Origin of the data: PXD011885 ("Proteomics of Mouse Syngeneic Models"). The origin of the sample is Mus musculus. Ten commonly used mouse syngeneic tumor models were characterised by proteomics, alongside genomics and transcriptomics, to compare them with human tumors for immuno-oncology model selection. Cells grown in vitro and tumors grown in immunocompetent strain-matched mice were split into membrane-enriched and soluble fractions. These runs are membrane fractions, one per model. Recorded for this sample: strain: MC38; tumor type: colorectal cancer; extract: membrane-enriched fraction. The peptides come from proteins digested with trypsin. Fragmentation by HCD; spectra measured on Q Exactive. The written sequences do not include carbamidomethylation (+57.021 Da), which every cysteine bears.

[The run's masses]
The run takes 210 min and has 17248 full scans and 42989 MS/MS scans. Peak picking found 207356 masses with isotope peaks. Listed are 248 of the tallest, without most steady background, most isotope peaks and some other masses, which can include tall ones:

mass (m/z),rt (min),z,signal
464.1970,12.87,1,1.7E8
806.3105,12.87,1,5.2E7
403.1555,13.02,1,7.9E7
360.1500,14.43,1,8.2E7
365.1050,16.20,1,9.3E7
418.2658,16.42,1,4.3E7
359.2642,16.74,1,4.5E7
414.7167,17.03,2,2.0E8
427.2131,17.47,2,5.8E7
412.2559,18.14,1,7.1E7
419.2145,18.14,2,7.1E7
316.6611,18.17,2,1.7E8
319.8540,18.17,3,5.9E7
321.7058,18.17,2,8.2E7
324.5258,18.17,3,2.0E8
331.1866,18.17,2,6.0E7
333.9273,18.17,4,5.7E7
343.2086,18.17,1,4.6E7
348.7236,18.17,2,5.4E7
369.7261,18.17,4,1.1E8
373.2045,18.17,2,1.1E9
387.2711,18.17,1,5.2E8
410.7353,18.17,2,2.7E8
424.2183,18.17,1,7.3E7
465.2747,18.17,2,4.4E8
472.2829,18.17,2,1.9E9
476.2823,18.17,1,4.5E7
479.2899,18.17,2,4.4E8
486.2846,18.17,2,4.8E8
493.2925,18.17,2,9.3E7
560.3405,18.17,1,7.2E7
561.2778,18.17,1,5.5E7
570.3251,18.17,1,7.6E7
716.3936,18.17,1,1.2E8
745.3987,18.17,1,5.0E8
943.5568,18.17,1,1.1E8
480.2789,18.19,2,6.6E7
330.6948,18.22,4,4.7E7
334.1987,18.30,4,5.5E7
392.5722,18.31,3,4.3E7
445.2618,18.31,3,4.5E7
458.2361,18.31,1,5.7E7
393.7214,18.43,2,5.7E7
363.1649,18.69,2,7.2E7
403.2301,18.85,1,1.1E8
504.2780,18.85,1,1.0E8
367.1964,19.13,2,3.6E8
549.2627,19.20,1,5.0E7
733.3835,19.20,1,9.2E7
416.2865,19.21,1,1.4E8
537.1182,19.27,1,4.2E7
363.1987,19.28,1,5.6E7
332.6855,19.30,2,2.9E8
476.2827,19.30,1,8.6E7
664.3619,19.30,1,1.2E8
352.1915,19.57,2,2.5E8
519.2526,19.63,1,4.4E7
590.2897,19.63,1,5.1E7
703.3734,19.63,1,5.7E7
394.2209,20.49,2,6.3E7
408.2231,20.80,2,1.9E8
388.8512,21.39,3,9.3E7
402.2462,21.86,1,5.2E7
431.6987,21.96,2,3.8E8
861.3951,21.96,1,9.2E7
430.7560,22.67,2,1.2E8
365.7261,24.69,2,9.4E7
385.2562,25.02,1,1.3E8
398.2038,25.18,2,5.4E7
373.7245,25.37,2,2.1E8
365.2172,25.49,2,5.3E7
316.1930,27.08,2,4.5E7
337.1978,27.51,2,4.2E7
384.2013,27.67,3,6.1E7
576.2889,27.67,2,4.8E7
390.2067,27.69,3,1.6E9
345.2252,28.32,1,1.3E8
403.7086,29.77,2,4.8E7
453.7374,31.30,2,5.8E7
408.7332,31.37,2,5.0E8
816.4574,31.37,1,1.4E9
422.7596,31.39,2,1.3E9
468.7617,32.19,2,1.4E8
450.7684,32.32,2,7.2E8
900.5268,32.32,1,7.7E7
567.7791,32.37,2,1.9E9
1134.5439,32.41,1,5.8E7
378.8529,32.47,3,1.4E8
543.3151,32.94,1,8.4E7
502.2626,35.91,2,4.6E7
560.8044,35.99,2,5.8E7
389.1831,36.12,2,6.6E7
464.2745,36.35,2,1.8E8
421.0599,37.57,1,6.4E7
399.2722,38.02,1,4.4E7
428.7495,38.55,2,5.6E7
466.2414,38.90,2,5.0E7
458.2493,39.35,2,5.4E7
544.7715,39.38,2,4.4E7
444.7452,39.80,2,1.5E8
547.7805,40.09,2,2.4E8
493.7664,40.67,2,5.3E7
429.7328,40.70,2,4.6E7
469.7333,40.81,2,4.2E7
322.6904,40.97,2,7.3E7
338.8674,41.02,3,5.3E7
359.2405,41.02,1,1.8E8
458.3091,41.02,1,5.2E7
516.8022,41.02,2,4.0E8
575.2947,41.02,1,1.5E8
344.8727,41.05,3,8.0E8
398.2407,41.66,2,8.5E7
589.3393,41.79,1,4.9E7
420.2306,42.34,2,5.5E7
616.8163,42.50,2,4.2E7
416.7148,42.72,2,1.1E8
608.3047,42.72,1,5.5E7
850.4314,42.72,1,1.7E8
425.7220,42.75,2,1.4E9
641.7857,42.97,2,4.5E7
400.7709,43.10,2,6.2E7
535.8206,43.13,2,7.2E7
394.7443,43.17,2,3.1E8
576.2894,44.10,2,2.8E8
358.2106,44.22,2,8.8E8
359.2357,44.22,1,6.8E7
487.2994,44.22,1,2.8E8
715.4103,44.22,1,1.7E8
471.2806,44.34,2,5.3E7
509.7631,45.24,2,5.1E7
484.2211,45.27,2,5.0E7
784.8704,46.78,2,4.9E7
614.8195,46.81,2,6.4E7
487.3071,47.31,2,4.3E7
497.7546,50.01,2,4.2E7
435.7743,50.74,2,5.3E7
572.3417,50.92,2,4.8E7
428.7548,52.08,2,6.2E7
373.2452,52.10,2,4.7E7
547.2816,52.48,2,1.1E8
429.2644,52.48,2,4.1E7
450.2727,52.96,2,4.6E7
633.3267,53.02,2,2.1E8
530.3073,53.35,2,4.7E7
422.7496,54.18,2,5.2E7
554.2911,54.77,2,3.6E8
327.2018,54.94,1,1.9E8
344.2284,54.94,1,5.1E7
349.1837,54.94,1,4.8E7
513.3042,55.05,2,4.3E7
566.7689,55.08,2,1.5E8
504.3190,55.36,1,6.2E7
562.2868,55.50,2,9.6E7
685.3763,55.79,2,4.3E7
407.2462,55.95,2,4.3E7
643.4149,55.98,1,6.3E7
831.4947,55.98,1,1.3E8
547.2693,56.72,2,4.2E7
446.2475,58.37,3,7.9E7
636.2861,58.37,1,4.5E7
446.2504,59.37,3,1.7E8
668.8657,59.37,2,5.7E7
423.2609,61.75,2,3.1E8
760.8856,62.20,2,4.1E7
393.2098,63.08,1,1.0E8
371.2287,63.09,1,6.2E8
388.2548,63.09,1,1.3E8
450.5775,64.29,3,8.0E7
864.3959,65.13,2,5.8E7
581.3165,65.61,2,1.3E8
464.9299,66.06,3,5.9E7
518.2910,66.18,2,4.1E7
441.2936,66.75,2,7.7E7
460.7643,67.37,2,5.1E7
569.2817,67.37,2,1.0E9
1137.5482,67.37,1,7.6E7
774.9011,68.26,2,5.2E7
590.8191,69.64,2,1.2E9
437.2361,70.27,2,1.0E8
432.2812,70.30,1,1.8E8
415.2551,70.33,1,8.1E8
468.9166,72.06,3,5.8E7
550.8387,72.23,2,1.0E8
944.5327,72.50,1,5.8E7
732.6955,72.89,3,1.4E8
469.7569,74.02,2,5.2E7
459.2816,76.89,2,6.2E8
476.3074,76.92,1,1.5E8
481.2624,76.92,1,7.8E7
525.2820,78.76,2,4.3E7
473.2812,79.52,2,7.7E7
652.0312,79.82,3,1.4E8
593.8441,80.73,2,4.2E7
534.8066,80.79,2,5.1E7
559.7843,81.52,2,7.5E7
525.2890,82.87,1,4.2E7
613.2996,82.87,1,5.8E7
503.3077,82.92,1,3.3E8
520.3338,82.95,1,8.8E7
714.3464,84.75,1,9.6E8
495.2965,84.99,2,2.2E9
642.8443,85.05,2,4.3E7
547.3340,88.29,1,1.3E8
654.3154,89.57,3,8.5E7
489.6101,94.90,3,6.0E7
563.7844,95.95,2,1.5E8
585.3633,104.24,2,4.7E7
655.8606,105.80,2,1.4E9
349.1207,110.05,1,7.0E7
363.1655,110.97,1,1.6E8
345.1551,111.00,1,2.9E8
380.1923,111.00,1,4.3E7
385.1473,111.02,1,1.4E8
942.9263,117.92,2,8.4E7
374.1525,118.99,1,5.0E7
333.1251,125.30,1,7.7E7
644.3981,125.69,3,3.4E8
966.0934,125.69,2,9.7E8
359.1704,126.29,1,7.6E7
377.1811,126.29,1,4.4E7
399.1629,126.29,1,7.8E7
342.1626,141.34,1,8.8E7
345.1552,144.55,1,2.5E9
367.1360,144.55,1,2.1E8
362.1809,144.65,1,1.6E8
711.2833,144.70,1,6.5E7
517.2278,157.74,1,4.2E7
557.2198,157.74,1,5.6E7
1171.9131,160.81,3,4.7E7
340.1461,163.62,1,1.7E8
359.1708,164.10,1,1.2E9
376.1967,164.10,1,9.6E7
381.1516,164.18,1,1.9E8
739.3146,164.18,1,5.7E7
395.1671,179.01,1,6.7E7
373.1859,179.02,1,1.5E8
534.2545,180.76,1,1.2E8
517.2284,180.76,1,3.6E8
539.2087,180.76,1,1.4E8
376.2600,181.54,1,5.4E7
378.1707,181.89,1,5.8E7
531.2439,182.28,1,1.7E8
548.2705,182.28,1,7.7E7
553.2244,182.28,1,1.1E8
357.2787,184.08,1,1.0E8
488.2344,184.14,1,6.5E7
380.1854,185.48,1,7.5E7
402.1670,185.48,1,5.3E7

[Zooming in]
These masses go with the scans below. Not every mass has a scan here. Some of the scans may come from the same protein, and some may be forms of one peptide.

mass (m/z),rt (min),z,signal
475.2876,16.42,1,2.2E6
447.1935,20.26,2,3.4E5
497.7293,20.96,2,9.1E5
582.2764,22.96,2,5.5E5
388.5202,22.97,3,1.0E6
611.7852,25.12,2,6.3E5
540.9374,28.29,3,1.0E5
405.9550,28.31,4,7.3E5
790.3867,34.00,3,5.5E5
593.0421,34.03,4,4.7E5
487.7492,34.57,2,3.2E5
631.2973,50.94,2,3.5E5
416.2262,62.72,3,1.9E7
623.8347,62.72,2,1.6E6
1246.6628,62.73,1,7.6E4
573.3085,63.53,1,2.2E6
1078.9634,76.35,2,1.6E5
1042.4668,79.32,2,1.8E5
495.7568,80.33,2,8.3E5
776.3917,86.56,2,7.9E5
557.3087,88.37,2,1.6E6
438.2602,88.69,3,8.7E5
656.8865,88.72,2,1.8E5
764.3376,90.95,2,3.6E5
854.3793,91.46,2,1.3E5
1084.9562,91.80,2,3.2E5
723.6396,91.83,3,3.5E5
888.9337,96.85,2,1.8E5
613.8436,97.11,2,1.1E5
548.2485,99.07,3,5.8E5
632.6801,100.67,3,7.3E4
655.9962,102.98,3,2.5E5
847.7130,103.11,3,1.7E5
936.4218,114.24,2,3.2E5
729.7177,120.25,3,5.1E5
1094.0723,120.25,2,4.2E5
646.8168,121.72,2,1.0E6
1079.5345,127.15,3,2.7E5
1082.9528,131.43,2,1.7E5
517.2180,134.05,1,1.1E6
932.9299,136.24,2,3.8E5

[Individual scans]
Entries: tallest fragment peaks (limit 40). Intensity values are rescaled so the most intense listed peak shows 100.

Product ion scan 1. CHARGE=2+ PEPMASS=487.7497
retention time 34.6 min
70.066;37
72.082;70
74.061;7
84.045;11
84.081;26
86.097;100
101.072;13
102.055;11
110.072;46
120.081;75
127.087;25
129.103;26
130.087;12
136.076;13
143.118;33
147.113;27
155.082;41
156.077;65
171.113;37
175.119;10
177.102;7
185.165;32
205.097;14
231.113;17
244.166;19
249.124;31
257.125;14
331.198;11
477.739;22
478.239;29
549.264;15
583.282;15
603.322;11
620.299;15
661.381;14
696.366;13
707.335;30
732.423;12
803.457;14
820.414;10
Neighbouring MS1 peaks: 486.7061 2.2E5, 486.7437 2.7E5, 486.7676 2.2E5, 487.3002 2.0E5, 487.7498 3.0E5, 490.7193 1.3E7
What each peak is:
* 86.097 = immonium L/I
* 155.082 = b2
* 70.066 = immonium P
* 707.335 = y7
* 127.087 = a2
* 620.299 = y6
* 549.264 = y5
* 102.055 = immonium E
* 84.045 = immonium E-H2O
* 175.119 = y1
* 820.414 = y8
Call: GPLSASAESR (very high, 99%)

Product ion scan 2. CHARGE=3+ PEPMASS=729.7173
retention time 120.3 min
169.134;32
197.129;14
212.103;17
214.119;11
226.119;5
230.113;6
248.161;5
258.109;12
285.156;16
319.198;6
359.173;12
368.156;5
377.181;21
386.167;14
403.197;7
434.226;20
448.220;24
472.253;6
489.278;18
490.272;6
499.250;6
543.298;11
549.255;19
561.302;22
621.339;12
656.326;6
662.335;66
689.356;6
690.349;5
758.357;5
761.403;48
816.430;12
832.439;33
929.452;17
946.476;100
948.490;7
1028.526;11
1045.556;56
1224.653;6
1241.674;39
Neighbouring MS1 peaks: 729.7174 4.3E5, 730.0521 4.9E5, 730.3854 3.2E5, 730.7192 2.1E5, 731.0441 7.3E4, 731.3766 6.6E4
What each peak is:
* 946.476 = b9
* 662.335 = y6
* 1045.556 = y10
* 761.403 = y7
* 832.439 = y8
* 169.134 = PV-CO internal
* 448.220 = b5
* 561.302 = b6
* 377.181 = b4
* 434.226 = y4
* 549.255 = y5
* 212.103 = b3-H2O
* 285.156 = VNA internal
* 197.129 = PV internal
* 386.167 = QEQ internal
* 621.339 = y12^2+
* 258.109 = QE internal
* 359.173 = b4-H2O
* 1028.526 = y10-NH3
* 543.298 = b6-H2O
* 214.119 = VN internal
* 230.113 = b3
* 499.250 = LQEQ internal
* 1224.653 = y12-NH3
* 689.356 = b7
* 319.198 = y3
* 368.156 = QEQ-H2O internal
* 248.161 = y2
* 226.119 = QP internal
Call: ASAFALQEQPVVNAVIDDATK (very high, 99%)

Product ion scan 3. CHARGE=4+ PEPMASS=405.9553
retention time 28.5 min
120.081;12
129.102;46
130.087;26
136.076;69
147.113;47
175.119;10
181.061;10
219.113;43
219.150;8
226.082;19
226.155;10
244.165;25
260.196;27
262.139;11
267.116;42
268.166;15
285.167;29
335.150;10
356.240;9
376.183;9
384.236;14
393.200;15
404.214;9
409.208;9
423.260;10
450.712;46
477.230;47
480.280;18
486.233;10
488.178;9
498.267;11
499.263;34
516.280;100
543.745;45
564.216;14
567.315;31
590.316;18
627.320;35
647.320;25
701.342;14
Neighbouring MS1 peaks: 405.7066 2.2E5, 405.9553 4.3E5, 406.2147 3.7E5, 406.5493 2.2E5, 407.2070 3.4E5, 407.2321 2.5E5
What each peak is:
* 136.076 = immonium Y
* 147.113 = y1
* 477.230 = b8-H2O^2+
* 450.712 = b7^2+
* 129.102 = y1-H2O
* 543.745 = b9^2+
* 130.087 = y1-NH3
* 244.165 = y2
* 268.166 = y4^2+
* 393.200 = b6^2+
* 486.233 = b8^2+
* 226.155 = y2-H2O
Call: RLRDEDDADYKPK (very high, 99%)

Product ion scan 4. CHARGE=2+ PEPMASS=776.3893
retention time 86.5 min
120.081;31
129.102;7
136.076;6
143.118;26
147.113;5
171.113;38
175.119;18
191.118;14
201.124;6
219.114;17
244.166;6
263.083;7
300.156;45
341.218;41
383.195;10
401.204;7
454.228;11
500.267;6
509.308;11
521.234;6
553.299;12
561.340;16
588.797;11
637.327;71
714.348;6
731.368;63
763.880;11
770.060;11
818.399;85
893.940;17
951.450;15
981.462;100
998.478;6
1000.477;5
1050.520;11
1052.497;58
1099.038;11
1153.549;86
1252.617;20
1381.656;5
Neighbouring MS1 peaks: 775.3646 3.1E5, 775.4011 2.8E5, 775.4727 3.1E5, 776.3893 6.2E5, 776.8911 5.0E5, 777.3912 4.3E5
What each peak is:
* 981.462 = y9
* 1153.549 = y11
* 818.399 = y8
* 731.368 = y7
* 1052.497 = y10
* 300.156 = b3
* 171.113 = b2
* 143.118 = a2
* 1252.617 = y12
* 175.119 = y1
* 553.299 = b6-H2O
* 401.204 = EVTA internal
* 201.124 = VT internal
* 521.234 = y5
* 500.267 = b5
* 136.076 = immonium Y
* 714.348 = y7-NH3
* 1381.656 = y13
Call: GLEVTAYSPLGSSDR (very high, 99%)

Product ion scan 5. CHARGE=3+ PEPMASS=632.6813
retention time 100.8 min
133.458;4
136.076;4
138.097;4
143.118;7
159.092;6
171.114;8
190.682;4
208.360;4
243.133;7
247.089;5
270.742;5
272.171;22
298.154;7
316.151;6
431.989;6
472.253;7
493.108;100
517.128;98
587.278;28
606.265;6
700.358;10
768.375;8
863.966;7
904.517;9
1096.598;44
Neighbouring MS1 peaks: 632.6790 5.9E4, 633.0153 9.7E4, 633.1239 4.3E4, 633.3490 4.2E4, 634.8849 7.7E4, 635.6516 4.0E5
What each peak is:
* 1096.598 = y10
* 587.278 = y5
* 272.171 = y2
* 700.358 = y6
* 171.114 = b2
* 143.118 = a2
* 472.253 = y4
* 316.151 = SDI internal
* 159.092 = immonium W
Call: VASDIWKPVLSIDAEPR (high, 90%)

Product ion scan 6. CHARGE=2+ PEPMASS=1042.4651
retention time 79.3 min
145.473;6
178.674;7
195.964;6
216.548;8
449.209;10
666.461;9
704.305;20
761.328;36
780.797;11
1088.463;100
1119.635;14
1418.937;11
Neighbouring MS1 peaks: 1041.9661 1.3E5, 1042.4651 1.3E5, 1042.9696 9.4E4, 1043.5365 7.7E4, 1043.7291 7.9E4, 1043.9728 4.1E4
What each peak is:
* 1088.463 = y11
* 761.328 = y8
* 704.305 = y7
Call: FTYQNAAAQPETGPGGSQCV at M+1 (low, 55%); else something unlisted (low, 45%)

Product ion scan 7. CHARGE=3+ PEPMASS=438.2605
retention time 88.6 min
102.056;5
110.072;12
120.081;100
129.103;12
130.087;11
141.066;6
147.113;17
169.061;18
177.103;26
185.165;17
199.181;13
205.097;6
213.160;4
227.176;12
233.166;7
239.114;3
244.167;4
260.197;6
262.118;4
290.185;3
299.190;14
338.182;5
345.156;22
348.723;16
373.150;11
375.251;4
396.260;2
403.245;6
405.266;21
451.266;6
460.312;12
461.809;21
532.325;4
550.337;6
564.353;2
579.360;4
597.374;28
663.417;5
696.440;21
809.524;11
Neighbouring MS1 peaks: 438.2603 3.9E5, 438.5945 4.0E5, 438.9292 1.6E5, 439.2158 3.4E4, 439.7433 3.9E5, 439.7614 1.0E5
What each peak is:
* 120.081 = immonium F
* 597.374 = y5
* 177.103 = GF-CO internal
* 696.440 = y6
* 461.809 = y8^2+
* 405.266 = y7^2+
* 169.061 = b2-H2O
* 185.165 = LV-CO internal
* 147.113 = y1
* 348.723 = y6^2+
* 299.190 = y5^2+
* 199.181 = LL-CO internal
* 129.103 = y1-H2O
* 110.072 = immonium H
* 227.176 = LL internal
* 460.312 = y4
* 809.524 = y7
* 373.150 = b4-H2O
* 130.087 = y1-NH3
* 260.197 = y2
* 451.266 = LVHT internal
* 205.097 = GF internal
* 102.056 = a1
* 338.182 = VHT internal
* 262.118 = GGF internal
* 579.360 = y5-H2O
* 213.160 = LV internal
* 239.114 = HT internal
* 290.185 = y5-H2O^2+
* 396.260 = y7-H2O^2+
Call: EGGFLLVHTVLK (very high, 99%)

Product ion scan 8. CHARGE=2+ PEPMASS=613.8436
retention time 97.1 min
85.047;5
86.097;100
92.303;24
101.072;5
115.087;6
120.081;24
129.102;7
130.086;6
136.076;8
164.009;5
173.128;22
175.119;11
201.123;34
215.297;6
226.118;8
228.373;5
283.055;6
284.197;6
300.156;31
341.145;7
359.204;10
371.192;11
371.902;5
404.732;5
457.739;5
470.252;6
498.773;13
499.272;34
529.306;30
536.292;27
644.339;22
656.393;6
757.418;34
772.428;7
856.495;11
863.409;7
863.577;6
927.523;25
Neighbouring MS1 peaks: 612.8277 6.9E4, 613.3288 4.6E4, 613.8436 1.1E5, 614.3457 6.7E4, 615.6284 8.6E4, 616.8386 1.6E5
What each peak is:
* 86.097 = immonium L/I
* 757.418 = y7
* 300.156 = b3
* 529.306 = y5
* 927.523 = y9
* 644.339 = y6
* 856.495 = y8
* 175.119 = y1
* 371.192 = b4
* 359.204 = y3
* 284.197 = IAV internal
* 470.252 = b5
Call: DAIAVLDGIPSR (very high, 99%)

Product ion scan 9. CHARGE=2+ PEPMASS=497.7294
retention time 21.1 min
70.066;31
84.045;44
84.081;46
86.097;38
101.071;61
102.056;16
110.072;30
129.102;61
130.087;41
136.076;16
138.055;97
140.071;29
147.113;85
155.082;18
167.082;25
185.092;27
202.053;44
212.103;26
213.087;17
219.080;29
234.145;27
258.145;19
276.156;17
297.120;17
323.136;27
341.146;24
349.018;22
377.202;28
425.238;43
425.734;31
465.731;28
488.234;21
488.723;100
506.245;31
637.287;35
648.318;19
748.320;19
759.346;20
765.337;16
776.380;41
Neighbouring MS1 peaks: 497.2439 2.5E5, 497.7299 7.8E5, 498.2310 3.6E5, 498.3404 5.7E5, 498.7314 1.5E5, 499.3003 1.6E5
What each peak is:
* 488.723 = precursor-H2O^2+
* 147.113 = y1
* 101.071 = a1
* 129.102 = y1-H2O
* 84.081 = immonium K-NH3
* 84.045 = immonium E-H2O
* 130.087 = y1-NH3
* 637.287 = y5
* 506.245 = y4
* 377.202 = y3
* 212.103 = b2-H2O
* 341.146 = b3-NH3
* 488.234 = y4-H2O
* 258.145 = y2-H2O
* 748.320 = y6-NH3
* 213.087 = b2-NH3
* 276.156 = y2
* 102.056 = immonium E
* 765.337 = y6
Call: QTQMETEK (very high, 99%)

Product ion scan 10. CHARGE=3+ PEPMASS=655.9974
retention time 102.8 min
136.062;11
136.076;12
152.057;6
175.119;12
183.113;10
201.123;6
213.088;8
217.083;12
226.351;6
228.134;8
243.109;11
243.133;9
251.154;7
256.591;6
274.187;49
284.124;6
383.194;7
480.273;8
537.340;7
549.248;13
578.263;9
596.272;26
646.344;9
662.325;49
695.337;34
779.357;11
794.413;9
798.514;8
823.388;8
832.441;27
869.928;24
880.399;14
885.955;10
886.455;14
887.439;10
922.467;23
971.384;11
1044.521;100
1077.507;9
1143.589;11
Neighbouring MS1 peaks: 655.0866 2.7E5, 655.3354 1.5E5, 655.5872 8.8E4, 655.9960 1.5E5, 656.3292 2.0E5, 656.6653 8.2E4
What each peak is:
* 1044.521 = y9
* 274.187 = y2
* 662.325 = y5
* 832.441 = y7
* 869.928 = y15^2+
* 922.467 = b9
* 549.248 = y4
* 217.083 = SE internal
* 175.119 = y1
* 1143.589 = y10
* 887.439 = b17-H2O^2+
* 243.133 = EL internal
* 823.388 = b8
* 228.134 = b3
* 213.088 = PD internal
* 383.194 = VPDA internal
* 284.124 = PDA internal
Call: GAVSELEHVPDAVLCDVR (high, 90%)

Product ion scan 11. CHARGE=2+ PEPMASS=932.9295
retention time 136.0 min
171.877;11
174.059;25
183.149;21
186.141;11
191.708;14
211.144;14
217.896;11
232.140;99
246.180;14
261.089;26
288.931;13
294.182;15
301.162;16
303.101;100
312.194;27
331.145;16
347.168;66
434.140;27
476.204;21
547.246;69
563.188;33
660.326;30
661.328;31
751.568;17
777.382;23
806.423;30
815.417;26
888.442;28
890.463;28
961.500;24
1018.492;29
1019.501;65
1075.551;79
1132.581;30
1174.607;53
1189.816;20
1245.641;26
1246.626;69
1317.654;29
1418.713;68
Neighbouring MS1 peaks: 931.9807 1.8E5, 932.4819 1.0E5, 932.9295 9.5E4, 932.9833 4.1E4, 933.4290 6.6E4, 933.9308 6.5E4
What each peak is:
* 303.101 = b2
* 1075.551 = y9
* 1174.607 = y10
* 563.188 = b4
* 890.463 = y7
* 434.140 = b3
* 174.059 = b1
* 961.500 = y8
* 777.382 = y6
* 246.180 = y2
Call: [Acetyl]-MEMEQVNALCEELVK (very high, 99%)

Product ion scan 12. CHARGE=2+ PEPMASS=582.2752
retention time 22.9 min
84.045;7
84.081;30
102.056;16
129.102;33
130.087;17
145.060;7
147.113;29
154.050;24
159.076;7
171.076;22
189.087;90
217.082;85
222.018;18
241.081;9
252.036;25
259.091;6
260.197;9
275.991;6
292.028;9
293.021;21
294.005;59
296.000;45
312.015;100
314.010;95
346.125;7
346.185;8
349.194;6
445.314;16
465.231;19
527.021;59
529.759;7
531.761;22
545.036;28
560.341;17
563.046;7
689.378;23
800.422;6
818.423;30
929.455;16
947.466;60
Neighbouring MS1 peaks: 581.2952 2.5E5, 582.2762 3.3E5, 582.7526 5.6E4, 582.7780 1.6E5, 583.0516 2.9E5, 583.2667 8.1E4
What each peak is:
* 189.087 = a2
* 217.082 = b2
* 947.466 = y8
* 129.102 = y1-H2O
* 84.081 = immonium K-NH3
* 818.423 = y7
* 147.113 = y1
* 689.378 = y6
* 465.231 = y8-H2O^2+
* 560.341 = y5
* 130.087 = y1-NH3
* 445.314 = y4
* 929.455 = y8-H2O
* 102.056 = immonium E
* 260.197 = y2
* 346.125 = b3
* 529.759 = y9-H2O^2+
* 84.045 = immonium E-H2O
* 800.422 = y7-H2O
Call: SEEEEDGKLK (very high, 99%)

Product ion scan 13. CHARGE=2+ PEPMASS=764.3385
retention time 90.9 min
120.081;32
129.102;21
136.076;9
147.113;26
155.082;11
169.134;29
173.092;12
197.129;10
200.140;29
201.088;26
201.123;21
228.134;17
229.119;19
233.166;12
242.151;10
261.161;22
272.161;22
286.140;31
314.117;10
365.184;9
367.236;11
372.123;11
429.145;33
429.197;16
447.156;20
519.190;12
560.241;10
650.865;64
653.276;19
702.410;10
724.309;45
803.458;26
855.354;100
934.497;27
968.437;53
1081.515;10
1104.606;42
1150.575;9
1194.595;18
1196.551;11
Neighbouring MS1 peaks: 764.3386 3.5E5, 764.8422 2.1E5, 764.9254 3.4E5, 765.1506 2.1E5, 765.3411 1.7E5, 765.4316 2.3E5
What each peak is:
* 855.354 = y7
* 968.437 = y8
* 724.309 = y6
* 429.145 = b4-H2O
* 147.113 = y1
* 201.088 = b2
* 129.102 = y1-H2O
* 201.123 = DL-CO internal
* 447.156 = b4
* 229.119 = DL internal
* 653.276 = y5
* 173.092 = a2
* 1196.551 = y10
* 560.241 = b5
* 314.117 = b3-H2O
* 1081.515 = y9
Call: EAMDLIMACCVSK (very high, 99%)

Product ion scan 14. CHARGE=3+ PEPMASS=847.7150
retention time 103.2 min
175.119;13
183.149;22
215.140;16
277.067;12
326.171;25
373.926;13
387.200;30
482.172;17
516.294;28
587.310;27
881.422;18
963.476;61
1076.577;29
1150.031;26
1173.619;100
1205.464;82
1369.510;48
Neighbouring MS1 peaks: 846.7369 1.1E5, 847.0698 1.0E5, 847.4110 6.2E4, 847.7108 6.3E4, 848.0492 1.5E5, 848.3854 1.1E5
What each peak is:
* 1173.619 = y10
* 1205.464 = b9
* 963.476 = y8
* 1076.577 = y9
* 587.310 = y10^2+
* 326.171 = PID internal
* 482.172 = b7^2+
Call: CCNHPYMIEYPIDPVTQEFK (high, 90%)

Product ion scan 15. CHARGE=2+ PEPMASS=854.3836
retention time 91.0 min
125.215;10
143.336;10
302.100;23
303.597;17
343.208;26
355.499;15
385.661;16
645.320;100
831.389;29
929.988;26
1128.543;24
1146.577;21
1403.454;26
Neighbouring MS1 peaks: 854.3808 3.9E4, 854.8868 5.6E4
What each peak is:
* 645.320 = y6
* 831.389 = y7
* 302.100 = b3
* 1146.577 = y10
Call: GDEMETLTWPNADTK (high, 90%)

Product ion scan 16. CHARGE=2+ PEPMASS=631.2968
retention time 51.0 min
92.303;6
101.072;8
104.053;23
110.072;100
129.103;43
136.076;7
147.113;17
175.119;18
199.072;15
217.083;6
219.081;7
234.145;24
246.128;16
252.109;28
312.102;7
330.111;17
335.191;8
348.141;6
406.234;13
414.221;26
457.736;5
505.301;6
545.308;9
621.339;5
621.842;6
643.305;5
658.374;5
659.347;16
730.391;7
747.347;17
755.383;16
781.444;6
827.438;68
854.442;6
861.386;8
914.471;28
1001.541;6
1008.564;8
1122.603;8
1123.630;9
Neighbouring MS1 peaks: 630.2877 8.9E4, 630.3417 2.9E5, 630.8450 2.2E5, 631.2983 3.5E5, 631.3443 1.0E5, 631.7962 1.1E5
What each peak is:
* 827.438 = y8
* 914.471 = y9
* 414.221 = y8^2+
* 104.053 = immonium M
* 175.119 = y1
* 330.111 = b3-H2O
* 659.347 = y6
* 199.072 = b2-H2O
* 545.308 = y5
* 730.391 = y7
* 217.083 = b2
* 457.736 = y9^2+
Call: ESMSPANVEAAR (very high, 99%)
Probable second peptide in the scan: HNNLYLVATSK/2 at m/z 630.34, with y1 147.113, y2 234.145, b2 252.109, y3 335.191, y4 406.234, y5 505.301, b6 755.383, y7 781.444

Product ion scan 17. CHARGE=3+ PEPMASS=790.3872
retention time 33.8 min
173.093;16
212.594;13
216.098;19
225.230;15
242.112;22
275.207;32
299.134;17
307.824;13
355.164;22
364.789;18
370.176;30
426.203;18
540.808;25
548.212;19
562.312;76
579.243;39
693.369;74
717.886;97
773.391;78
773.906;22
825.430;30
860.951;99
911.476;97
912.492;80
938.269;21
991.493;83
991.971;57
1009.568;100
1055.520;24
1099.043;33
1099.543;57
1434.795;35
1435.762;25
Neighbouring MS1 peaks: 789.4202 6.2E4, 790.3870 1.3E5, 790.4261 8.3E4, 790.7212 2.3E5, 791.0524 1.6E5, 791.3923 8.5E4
What each peak is:
* 1009.568 = y9
* 860.951 = y16^2+
* 911.476 = y17^2+
* 717.886 = y13^2+
* 991.493 = y18^2+
* 1099.543 = y21^2+ M+1
* 1099.043 = y21^2+
* 275.207 = y2
* 825.430 = y15^2+
* 370.176 = b5-H2O
* 540.808 = y10^2+
* 1055.520 = y20^2+
* 355.164 = PQE internal
* 242.112 = b3-H2O
* 548.212 = b6
* 216.098 = SQ internal
* 426.203 = PQEA internal
* 299.134 = b4-H2O
* 173.093 = b2
Call: ATSGACTASQPQEAPPKPAEDKK (high, 90%)

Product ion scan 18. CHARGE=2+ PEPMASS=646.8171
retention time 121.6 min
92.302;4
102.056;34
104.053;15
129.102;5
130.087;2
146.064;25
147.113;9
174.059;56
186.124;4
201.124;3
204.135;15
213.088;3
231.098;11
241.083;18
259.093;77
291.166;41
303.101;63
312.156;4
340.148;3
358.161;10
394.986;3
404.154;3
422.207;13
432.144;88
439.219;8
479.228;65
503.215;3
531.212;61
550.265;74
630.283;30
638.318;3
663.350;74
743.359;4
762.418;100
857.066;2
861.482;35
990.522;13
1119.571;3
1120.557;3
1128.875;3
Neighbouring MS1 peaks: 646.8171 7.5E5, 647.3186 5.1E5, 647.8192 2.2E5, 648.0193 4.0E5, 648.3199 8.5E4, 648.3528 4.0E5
What each peak is:
* 762.418 = y8
* 432.144 = b3
* 259.093 = EE internal
* 550.265 = y6
* 663.350 = y7
* 479.228 = y5
* 303.101 = b2
* 531.212 = b4
* 174.059 = b1
* 291.166 = y3
* 861.482 = y9
* 102.056 = immonium E
* 630.283 = b5
* 146.064 = a1
* 241.083 = EE-H2O internal
* 204.135 = y2
* 104.053 = immonium M
* 422.207 = y4
* 990.522 = y10
* 231.098 = EE-CO internal
* 358.161 = EEV internal
* 147.113 = y1
* 129.102 = y1-H2O
* 186.124 = y2-H2O
* 743.359 = b6
* 503.215 = a4
* 1119.571 = y11
* 340.148 = EEV-H2O internal
* 130.087 = y1-NH3
Call: [Acetyl]-MEEVVIAGMSGK (very high, 99%)

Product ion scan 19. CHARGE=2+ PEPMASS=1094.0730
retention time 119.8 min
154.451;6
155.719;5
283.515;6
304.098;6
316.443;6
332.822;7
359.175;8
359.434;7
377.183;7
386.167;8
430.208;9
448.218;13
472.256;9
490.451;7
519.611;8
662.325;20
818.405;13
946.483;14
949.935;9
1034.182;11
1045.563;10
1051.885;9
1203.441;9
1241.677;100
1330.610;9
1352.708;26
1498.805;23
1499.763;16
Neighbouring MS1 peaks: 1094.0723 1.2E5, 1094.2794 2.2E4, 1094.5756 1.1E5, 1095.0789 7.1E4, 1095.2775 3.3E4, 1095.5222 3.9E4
Same neutral mass as scan 2, at another charge. Recurring here: that scan's b4, b5, y6 and y10.
What each peak is:
* 1241.677 = b12
* 1352.708 = y13-NH3
* 662.325 = y6
* 946.483 = y9
* 818.405 = b8
* 448.218 = b5
* 1045.563 = y10
* 430.208 = b5-H2O
* 359.175 = b4-H2O
* 386.167 = QEQ internal
* 377.183 = b4
Call: ASAFALQEQPVVNAVIDDATK (high, 90%)

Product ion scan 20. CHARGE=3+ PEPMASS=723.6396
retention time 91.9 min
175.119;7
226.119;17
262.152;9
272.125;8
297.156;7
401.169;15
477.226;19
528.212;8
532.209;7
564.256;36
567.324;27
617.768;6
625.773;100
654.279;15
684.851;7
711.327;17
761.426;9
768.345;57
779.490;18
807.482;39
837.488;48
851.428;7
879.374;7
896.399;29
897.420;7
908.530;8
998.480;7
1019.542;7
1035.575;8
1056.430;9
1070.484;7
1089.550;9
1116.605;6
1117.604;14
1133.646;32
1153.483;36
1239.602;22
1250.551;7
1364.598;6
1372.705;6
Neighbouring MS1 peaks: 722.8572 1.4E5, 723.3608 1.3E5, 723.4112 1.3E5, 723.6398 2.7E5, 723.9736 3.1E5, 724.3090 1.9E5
What each peak is:
* 625.773 = y11^2+
* 768.345 = y7
* 564.256 = y5
* 1153.483 = y10
* 896.399 = y8
* 477.226 = y4
* 711.327 = y6
* 401.169 = b4
* 654.279 = y12^2+
* 1056.430 = y9
* 272.125 = b3
* 532.209 = b5
* 879.374 = y8-NH3
* 175.119 = y1
* 1250.551 = y11
* 1364.598 = y13
Call: GDVEMLCGGPPCQGFSGMNR (very high, 99%)

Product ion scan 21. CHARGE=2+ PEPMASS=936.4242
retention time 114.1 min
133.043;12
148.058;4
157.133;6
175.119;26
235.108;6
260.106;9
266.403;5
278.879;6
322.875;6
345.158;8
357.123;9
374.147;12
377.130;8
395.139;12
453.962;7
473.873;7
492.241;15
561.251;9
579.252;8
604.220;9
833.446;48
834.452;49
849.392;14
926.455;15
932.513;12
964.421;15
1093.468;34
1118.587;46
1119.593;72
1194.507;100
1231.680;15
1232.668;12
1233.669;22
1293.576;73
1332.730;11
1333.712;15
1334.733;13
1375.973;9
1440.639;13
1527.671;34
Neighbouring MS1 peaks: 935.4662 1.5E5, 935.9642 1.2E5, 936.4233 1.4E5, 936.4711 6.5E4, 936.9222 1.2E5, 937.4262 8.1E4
What each peak is:
* 1194.507 = y9
* 1293.576 = y10
* 1527.671 = y12
* 1093.468 = y8
* 175.119 = y1
* 492.241 = y3
* 964.421 = y7
* 849.392 = y6
* 1440.639 = y11
* 133.043 = immonium C(cam)
* 395.139 = CSF internal
* 561.251 = b5-H2O
* 377.130 = CSF-H2O internal
* 345.158 = b3
* 579.252 = b5
* 235.108 = SF internal
* 157.133 = a2
Call: ALCSFVTEDEVEWMR (very high, 99%)
Probable second peptide in the scan: QMNYTIGEVPISFVDR/2 at m/z 934.97, with b2 260.106, b3 374.147, y7 833.446, y8 932.513, y10 1118.587

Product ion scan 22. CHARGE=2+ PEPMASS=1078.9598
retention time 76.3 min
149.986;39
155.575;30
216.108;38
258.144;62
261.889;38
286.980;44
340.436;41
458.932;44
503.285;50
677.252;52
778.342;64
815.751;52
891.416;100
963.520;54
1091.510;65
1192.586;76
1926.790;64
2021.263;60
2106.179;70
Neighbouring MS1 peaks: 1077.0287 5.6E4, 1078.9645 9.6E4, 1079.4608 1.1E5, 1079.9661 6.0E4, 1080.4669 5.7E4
What each peak is:
* 891.416 = y7
* 1192.586 = y10
* 258.144 = y2-NH3
* 503.285 = y4
Call: DNEDESSSTTSLCVEDIQK (low, 60%); else something unlisted (low, 40%)

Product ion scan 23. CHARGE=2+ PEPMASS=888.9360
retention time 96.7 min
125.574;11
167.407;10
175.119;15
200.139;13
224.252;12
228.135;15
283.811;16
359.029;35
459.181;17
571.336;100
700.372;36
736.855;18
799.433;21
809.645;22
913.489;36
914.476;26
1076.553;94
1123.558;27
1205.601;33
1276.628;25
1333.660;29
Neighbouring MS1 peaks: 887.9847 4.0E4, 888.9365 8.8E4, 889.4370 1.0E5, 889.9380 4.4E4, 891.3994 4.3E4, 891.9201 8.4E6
What each peak is:
* 571.336 = y4
* 1076.553 = y8
* 700.372 = y5
* 913.489 = y7
* 1205.601 = y9
* 1333.660 = y11
* 1276.628 = y10
* 799.433 = y6
* 228.135 = b2
* 175.119 = y1
* 200.139 = a2
Call: INTDGAEYNVEPLWR (very high, 99%)

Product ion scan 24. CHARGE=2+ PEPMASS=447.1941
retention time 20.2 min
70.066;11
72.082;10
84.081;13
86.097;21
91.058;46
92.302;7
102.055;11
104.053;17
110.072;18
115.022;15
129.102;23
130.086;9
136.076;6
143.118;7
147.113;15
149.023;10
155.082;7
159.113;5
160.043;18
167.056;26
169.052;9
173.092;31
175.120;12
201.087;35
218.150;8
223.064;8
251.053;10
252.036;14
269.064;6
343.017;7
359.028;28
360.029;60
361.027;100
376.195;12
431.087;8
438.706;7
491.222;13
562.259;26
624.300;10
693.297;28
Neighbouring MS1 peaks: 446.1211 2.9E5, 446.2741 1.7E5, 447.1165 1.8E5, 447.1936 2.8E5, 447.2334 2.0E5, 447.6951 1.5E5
What each peak is:
* 201.087 = b2
* 173.092 = a2
* 693.297 = y6
* 562.259 = y5
* 104.053 = immonium M
* 491.222 = y4
* 175.120 = y1
* 376.195 = y3
* 102.055 = immonium E
Call: AEMADSNR (very high, 99%)

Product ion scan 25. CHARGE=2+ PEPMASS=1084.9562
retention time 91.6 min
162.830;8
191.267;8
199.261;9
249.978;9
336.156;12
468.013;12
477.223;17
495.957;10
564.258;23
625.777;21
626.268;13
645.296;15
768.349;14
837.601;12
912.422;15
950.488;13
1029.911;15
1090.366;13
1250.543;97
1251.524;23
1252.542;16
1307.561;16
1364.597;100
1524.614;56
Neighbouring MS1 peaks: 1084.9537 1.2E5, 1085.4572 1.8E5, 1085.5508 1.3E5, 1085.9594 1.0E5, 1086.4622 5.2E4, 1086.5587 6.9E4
Same neutral mass as scan 20, at another charge and at about the same time. The peaks in common include scan 20's y4, y5, y7, y11, y11^2+ and y13.
What each peak is:
* 1364.597 = y13
* 1250.543 = y11
* 1524.614 = y14
* 564.258 = y5
* 625.777 = y11^2+
* 477.223 = y4
* 1307.561 = y12
* 645.296 = b6
* 768.349 = y7
Call: GDVEMLCGGPPCQGFSGMNR (high, 90%)

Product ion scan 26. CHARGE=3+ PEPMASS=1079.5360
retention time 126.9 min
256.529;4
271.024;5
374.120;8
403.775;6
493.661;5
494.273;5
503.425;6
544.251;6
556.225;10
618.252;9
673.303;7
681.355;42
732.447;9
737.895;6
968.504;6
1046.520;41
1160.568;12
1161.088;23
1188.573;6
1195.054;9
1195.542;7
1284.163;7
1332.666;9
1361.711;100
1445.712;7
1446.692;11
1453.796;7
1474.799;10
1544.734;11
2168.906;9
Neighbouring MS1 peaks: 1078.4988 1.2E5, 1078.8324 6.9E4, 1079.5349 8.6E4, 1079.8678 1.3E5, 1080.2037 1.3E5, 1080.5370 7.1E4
What each peak is:
* 1361.711 = y12
* 681.355 = y12^2+
* 1046.520 = y19^2+
* 1160.568 = y21^2+
* 1474.799 = y13
* 732.447 = y6
* 374.120 = DEE internal
* 673.303 = b6
* 544.251 = b5
* 737.895 = y13^2+
Call: VSIDEEMLEVGDCVSVIPDDSSKPLYLAR (high, 90%)

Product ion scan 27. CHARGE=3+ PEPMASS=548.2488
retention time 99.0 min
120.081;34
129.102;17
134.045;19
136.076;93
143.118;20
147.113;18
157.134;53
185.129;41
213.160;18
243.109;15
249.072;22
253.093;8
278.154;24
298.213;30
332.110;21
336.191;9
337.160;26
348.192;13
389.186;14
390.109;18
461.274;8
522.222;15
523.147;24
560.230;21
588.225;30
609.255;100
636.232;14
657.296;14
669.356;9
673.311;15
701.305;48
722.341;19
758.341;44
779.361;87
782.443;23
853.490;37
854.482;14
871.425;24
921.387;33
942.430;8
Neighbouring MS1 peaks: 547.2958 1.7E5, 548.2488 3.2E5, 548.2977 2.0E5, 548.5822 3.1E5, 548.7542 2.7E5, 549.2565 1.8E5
What each peak is:
* 609.255 = y5
* 136.076 = immonium Y
* 779.361 = y7
* 701.305 = b6
* 120.081 = immonium F
* 921.387 = b8
* 588.225 = b5
* 278.154 = y2
* 560.230 = a5
* 332.110 = SDE internal
* 722.341 = y6
* 147.113 = y1
* 129.102 = y1-H2O
* 522.222 = y4
* 673.311 = a6
* 389.186 = y3-H2O
* 253.093 = DH internal
* 942.430 = y8
Call: GMDHFLYGLSDEMK (very high, 99%)
Probable second peptide in the scan: ALLYLCGGDD/2 at m/z 548.75, with y1 134.045, b2 185.129, y2 249.072, b3 298.213, b4 461.274, y5 523.147, y6 636.232

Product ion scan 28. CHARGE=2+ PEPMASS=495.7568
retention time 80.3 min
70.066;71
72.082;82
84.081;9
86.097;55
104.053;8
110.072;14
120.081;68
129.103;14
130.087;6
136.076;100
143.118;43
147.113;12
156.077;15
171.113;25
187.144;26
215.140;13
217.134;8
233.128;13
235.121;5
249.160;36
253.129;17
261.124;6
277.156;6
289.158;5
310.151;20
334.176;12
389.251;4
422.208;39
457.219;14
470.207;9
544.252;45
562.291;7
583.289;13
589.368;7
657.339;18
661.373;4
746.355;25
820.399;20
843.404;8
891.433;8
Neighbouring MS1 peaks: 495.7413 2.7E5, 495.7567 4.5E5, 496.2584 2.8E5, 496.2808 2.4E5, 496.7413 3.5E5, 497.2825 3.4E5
What each peak is:
* 136.076 = immonium Y
* 72.082 = immonium V
* 70.066 = immonium P
* 120.081 = immonium F
* 86.097 = immonium L/I
* 544.252 = y5
* 143.118 = a2
* 249.160 = YI-CO internal
* 171.113 = b2
* 820.399 = y7
* 310.151 = y3
* 657.339 = y6
* 253.129 = y2
* 156.077 = y1
* 110.072 = immonium H
* 457.219 = y4
* 334.176 = b3
* 891.433 = y8
* 277.156 = YI internal
* 235.121 = y2-H2O
Call: VAYISFGPH (very high, 99%)

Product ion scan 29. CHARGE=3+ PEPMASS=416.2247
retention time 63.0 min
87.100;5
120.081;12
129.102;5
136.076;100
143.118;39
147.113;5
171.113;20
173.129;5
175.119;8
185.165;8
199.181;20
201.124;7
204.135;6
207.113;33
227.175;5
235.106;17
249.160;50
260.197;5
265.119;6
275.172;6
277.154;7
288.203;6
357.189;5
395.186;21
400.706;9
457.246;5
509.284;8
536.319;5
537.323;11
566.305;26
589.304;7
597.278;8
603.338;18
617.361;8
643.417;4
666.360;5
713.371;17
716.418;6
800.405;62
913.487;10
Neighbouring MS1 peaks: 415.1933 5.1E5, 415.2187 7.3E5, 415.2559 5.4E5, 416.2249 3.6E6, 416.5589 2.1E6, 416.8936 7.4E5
Against scan 28, the neutral mass is about 256.15 Da heavier. Shared peaks include scan 28's b2. Moved by the same mass: scan 28's y2 to 509.284 (y5 here), y3 to 566.305 (y6 here), y4 to 713.371 (y7 here), y5 to 800.405 (y8 here), y6 to 913.487 (y9 here).
What each peak is:
* 136.076 = immonium Y
* 800.405 = y8
* 249.160 = YI-CO internal
* 143.118 = a2
* 207.113 = AY-CO internal
* 566.305 = y6
* 171.113 = b2
* 713.371 = y7
* 235.106 = AY internal
* 120.081 = immonium F
* 913.487 = y9
* 400.706 = y8^2+
* 509.284 = y5
* 277.154 = YI internal
* 201.124 = IS internal
* 275.172 = y3
* 204.135 = y2
* 457.246 = y9^2+
* 147.113 = y1
* 129.102 = y1-H2O
* 357.189 = y7^2+
* 173.129 = IS-CO internal
Call: VAYISFGPHAGK (very high, 99%)

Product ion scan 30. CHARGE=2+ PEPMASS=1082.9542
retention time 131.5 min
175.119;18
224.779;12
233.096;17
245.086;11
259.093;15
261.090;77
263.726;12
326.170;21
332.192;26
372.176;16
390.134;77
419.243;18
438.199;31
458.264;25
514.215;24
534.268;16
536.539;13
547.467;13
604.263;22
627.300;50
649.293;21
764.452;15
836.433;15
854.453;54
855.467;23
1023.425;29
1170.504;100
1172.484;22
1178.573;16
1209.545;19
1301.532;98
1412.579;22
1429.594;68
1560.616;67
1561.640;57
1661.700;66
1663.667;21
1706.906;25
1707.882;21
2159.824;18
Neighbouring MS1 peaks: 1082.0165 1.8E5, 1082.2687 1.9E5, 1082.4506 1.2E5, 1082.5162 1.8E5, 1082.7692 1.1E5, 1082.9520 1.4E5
What each peak is:
* 1170.504 = y9
* 1301.532 = y10
* 390.134 = b3
* 261.090 = b2
* 1429.594 = y11
* 1560.616 = y12
* 1661.700 = y13
* 1023.425 = y8
* 604.263 = b5
* 1412.579 = y11-NH3
* 649.293 = y5
* 175.119 = y1
* 419.243 = y3
* 233.096 = a2
* 534.268 = y4
* 372.176 = EEL internal
* 259.093 = EE internal
Call: MEELTMQMFNMEDDMLR at M+1 (very high, 99%)

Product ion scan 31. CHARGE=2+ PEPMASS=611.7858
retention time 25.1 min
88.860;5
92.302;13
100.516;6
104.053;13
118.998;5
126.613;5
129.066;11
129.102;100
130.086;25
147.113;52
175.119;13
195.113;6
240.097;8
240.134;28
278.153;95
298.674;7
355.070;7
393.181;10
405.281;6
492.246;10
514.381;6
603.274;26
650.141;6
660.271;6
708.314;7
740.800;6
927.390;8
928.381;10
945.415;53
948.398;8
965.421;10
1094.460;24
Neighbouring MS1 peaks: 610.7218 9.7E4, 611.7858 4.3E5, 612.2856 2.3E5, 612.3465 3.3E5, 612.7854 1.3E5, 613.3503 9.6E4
What each peak is:
* 129.102 = y1-H2O
* 278.153 = y2
* 945.415 = b8
* 147.113 = y1
* 240.134 = b2-H2O
* 603.274 = precursor-NH3^2+
* 130.086 = y1-NH3
* 1094.460 = y9
* 104.053 = immonium M
* 393.181 = y3
* 492.246 = y4
* 928.381 = b8-NH3
* 965.421 = y8
* 927.390 = b8-H2O
* 948.398 = y8-NH3
* 708.314 = y6
Call: KEQESEVDMK (very high, 99%)

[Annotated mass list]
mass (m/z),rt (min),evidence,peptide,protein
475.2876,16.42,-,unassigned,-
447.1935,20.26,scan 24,AEMADSNR,Dnmt1
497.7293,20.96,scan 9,QTQMETEK,Pitrm1
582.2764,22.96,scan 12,SEEEEDGKLK,Top1
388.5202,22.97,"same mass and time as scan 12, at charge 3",SEEEEDGKLK,Top1
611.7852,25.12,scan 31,KEQESEVDMK,Ndufs8
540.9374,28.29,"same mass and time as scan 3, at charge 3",RLRDEDDADYKPK,Top1
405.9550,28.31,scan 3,RLRDEDDADYKPK,Top1
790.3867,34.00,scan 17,ATSGACTASQPQEAPPKPAEDKK,Clptm1
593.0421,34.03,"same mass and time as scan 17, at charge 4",ATSGACTASQPQEAPPKPAEDKK,Clptm1
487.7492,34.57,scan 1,GPLSASAESR,Mrps9
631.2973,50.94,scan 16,ESMSPANVEAAR,Rab11fip1
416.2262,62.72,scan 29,VAYISFGPHAGK,Rpl14
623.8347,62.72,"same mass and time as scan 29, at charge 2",VAYISFGPHAGK,Rpl14
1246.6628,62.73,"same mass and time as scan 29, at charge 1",VAYISFGPHAGK,Rpl14
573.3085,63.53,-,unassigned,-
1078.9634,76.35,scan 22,DNEDESSSTTSLCVEDIQK (uncertain),"Hells, if the peptide is right"
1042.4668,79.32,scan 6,FTYQNAAAQPETGPGGSQCV at M+1 (uncertain),"Tnfrsf10b, if the peptide is right"
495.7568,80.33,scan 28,VAYISFGPH,Rpl14
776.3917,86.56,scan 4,GLEVTAYSPLGSSDR,Akr1a1
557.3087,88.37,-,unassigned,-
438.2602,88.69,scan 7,EGGFLLVHTVLK,Fasn
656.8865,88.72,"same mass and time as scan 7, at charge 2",EGGFLLVHTVLK,Fasn
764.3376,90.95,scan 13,EAMDLIMACCVSK,Xpo5
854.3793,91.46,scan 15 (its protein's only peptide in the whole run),GDEMETLTWPNADTK,Slc20a1 (rests on one peptide)
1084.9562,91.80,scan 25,GDVEMLCGGPPCQGFSGMNR,Dnmt1
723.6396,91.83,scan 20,GDVEMLCGGPPCQGFSGMNR,Dnmt1
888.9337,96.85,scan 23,INTDGAEYNVEPLWR,Adam17
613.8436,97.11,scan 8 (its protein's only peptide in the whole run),DAIAVLDGIPSR,Anapc7 (rests on one peptide)
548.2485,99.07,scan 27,GMDHFLYGLSDEMK,Pitrm1
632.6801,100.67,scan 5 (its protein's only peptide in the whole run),VASDIWKPVLSIDAEPR,Champ1 (rests on one peptide)
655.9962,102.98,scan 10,GAVSELEHVPDAVLCDVR,Fbxw8
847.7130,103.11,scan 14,CCNHPYMIEYPIDPVTQEFK,Hells
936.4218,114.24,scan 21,ALCSFVTEDEVEWMR,Mrps9
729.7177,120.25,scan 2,ASAFALQEQPVVNAVIDDATK,Dlst
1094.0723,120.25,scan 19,ASAFALQEQPVVNAVIDDATK,Dlst
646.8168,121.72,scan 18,[Acetyl]-MEEVVIAGMSGK,Fasn
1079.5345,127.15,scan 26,VSIDEEMLEVGDCVSVIPDDSSKPLYLAR,Dnmt1
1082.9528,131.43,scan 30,MEELTMQMFNMEDDMLR at M+1,Ikbip
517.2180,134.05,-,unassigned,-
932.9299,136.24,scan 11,[Acetyl]-MEMEQVNALCEELVK,Xpo5

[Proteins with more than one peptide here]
- Scans 1 and 21: 2 peptides of Small ribosomal subunit protein uS9m (Mrps9, Q9D7N3). These scans cover residues 177-186 and 345-359 of its 390 residues.
- Scans 3 and 12: 2 peptides of DNA topoisomerase 1 (Top1, Q04750). These scans cover residues 140-152 and 167-176 of its 767 residues.
- Scans 7 and 18: 2 peptides of Fatty acid synthase (Fasn, P19096). These scans cover residues 1-12 and 1333-1344 of its 2504 residues.
- Scans 9 and 27: 2 peptides of Presequence protease, mitochondrial (Pitrm1, Q8K411). These scans cover residues 514-521 and 972-985 of its 1036 residues.
- Scans 11 and 13: 2 peptides of Exportin-5 (Xpo5, Q924C1). These scans cover residues 1-15 and 968-980 of its 1204 residues.
- Scans 20, 24, 25 and 26: 3 peptides of DNA (cytosine-5)-methyltransferase 1 (Dnmt1, P13864). These scans cover residues 117-124, 753-781 and 1218-1237 of its 1620 residues.
- Scans 28 and 29: 2 peptides of Large ribosomal subunit protein eL14 (Rpl14, Q9CR57). These scans cover residues 12-23 of its 217 residues.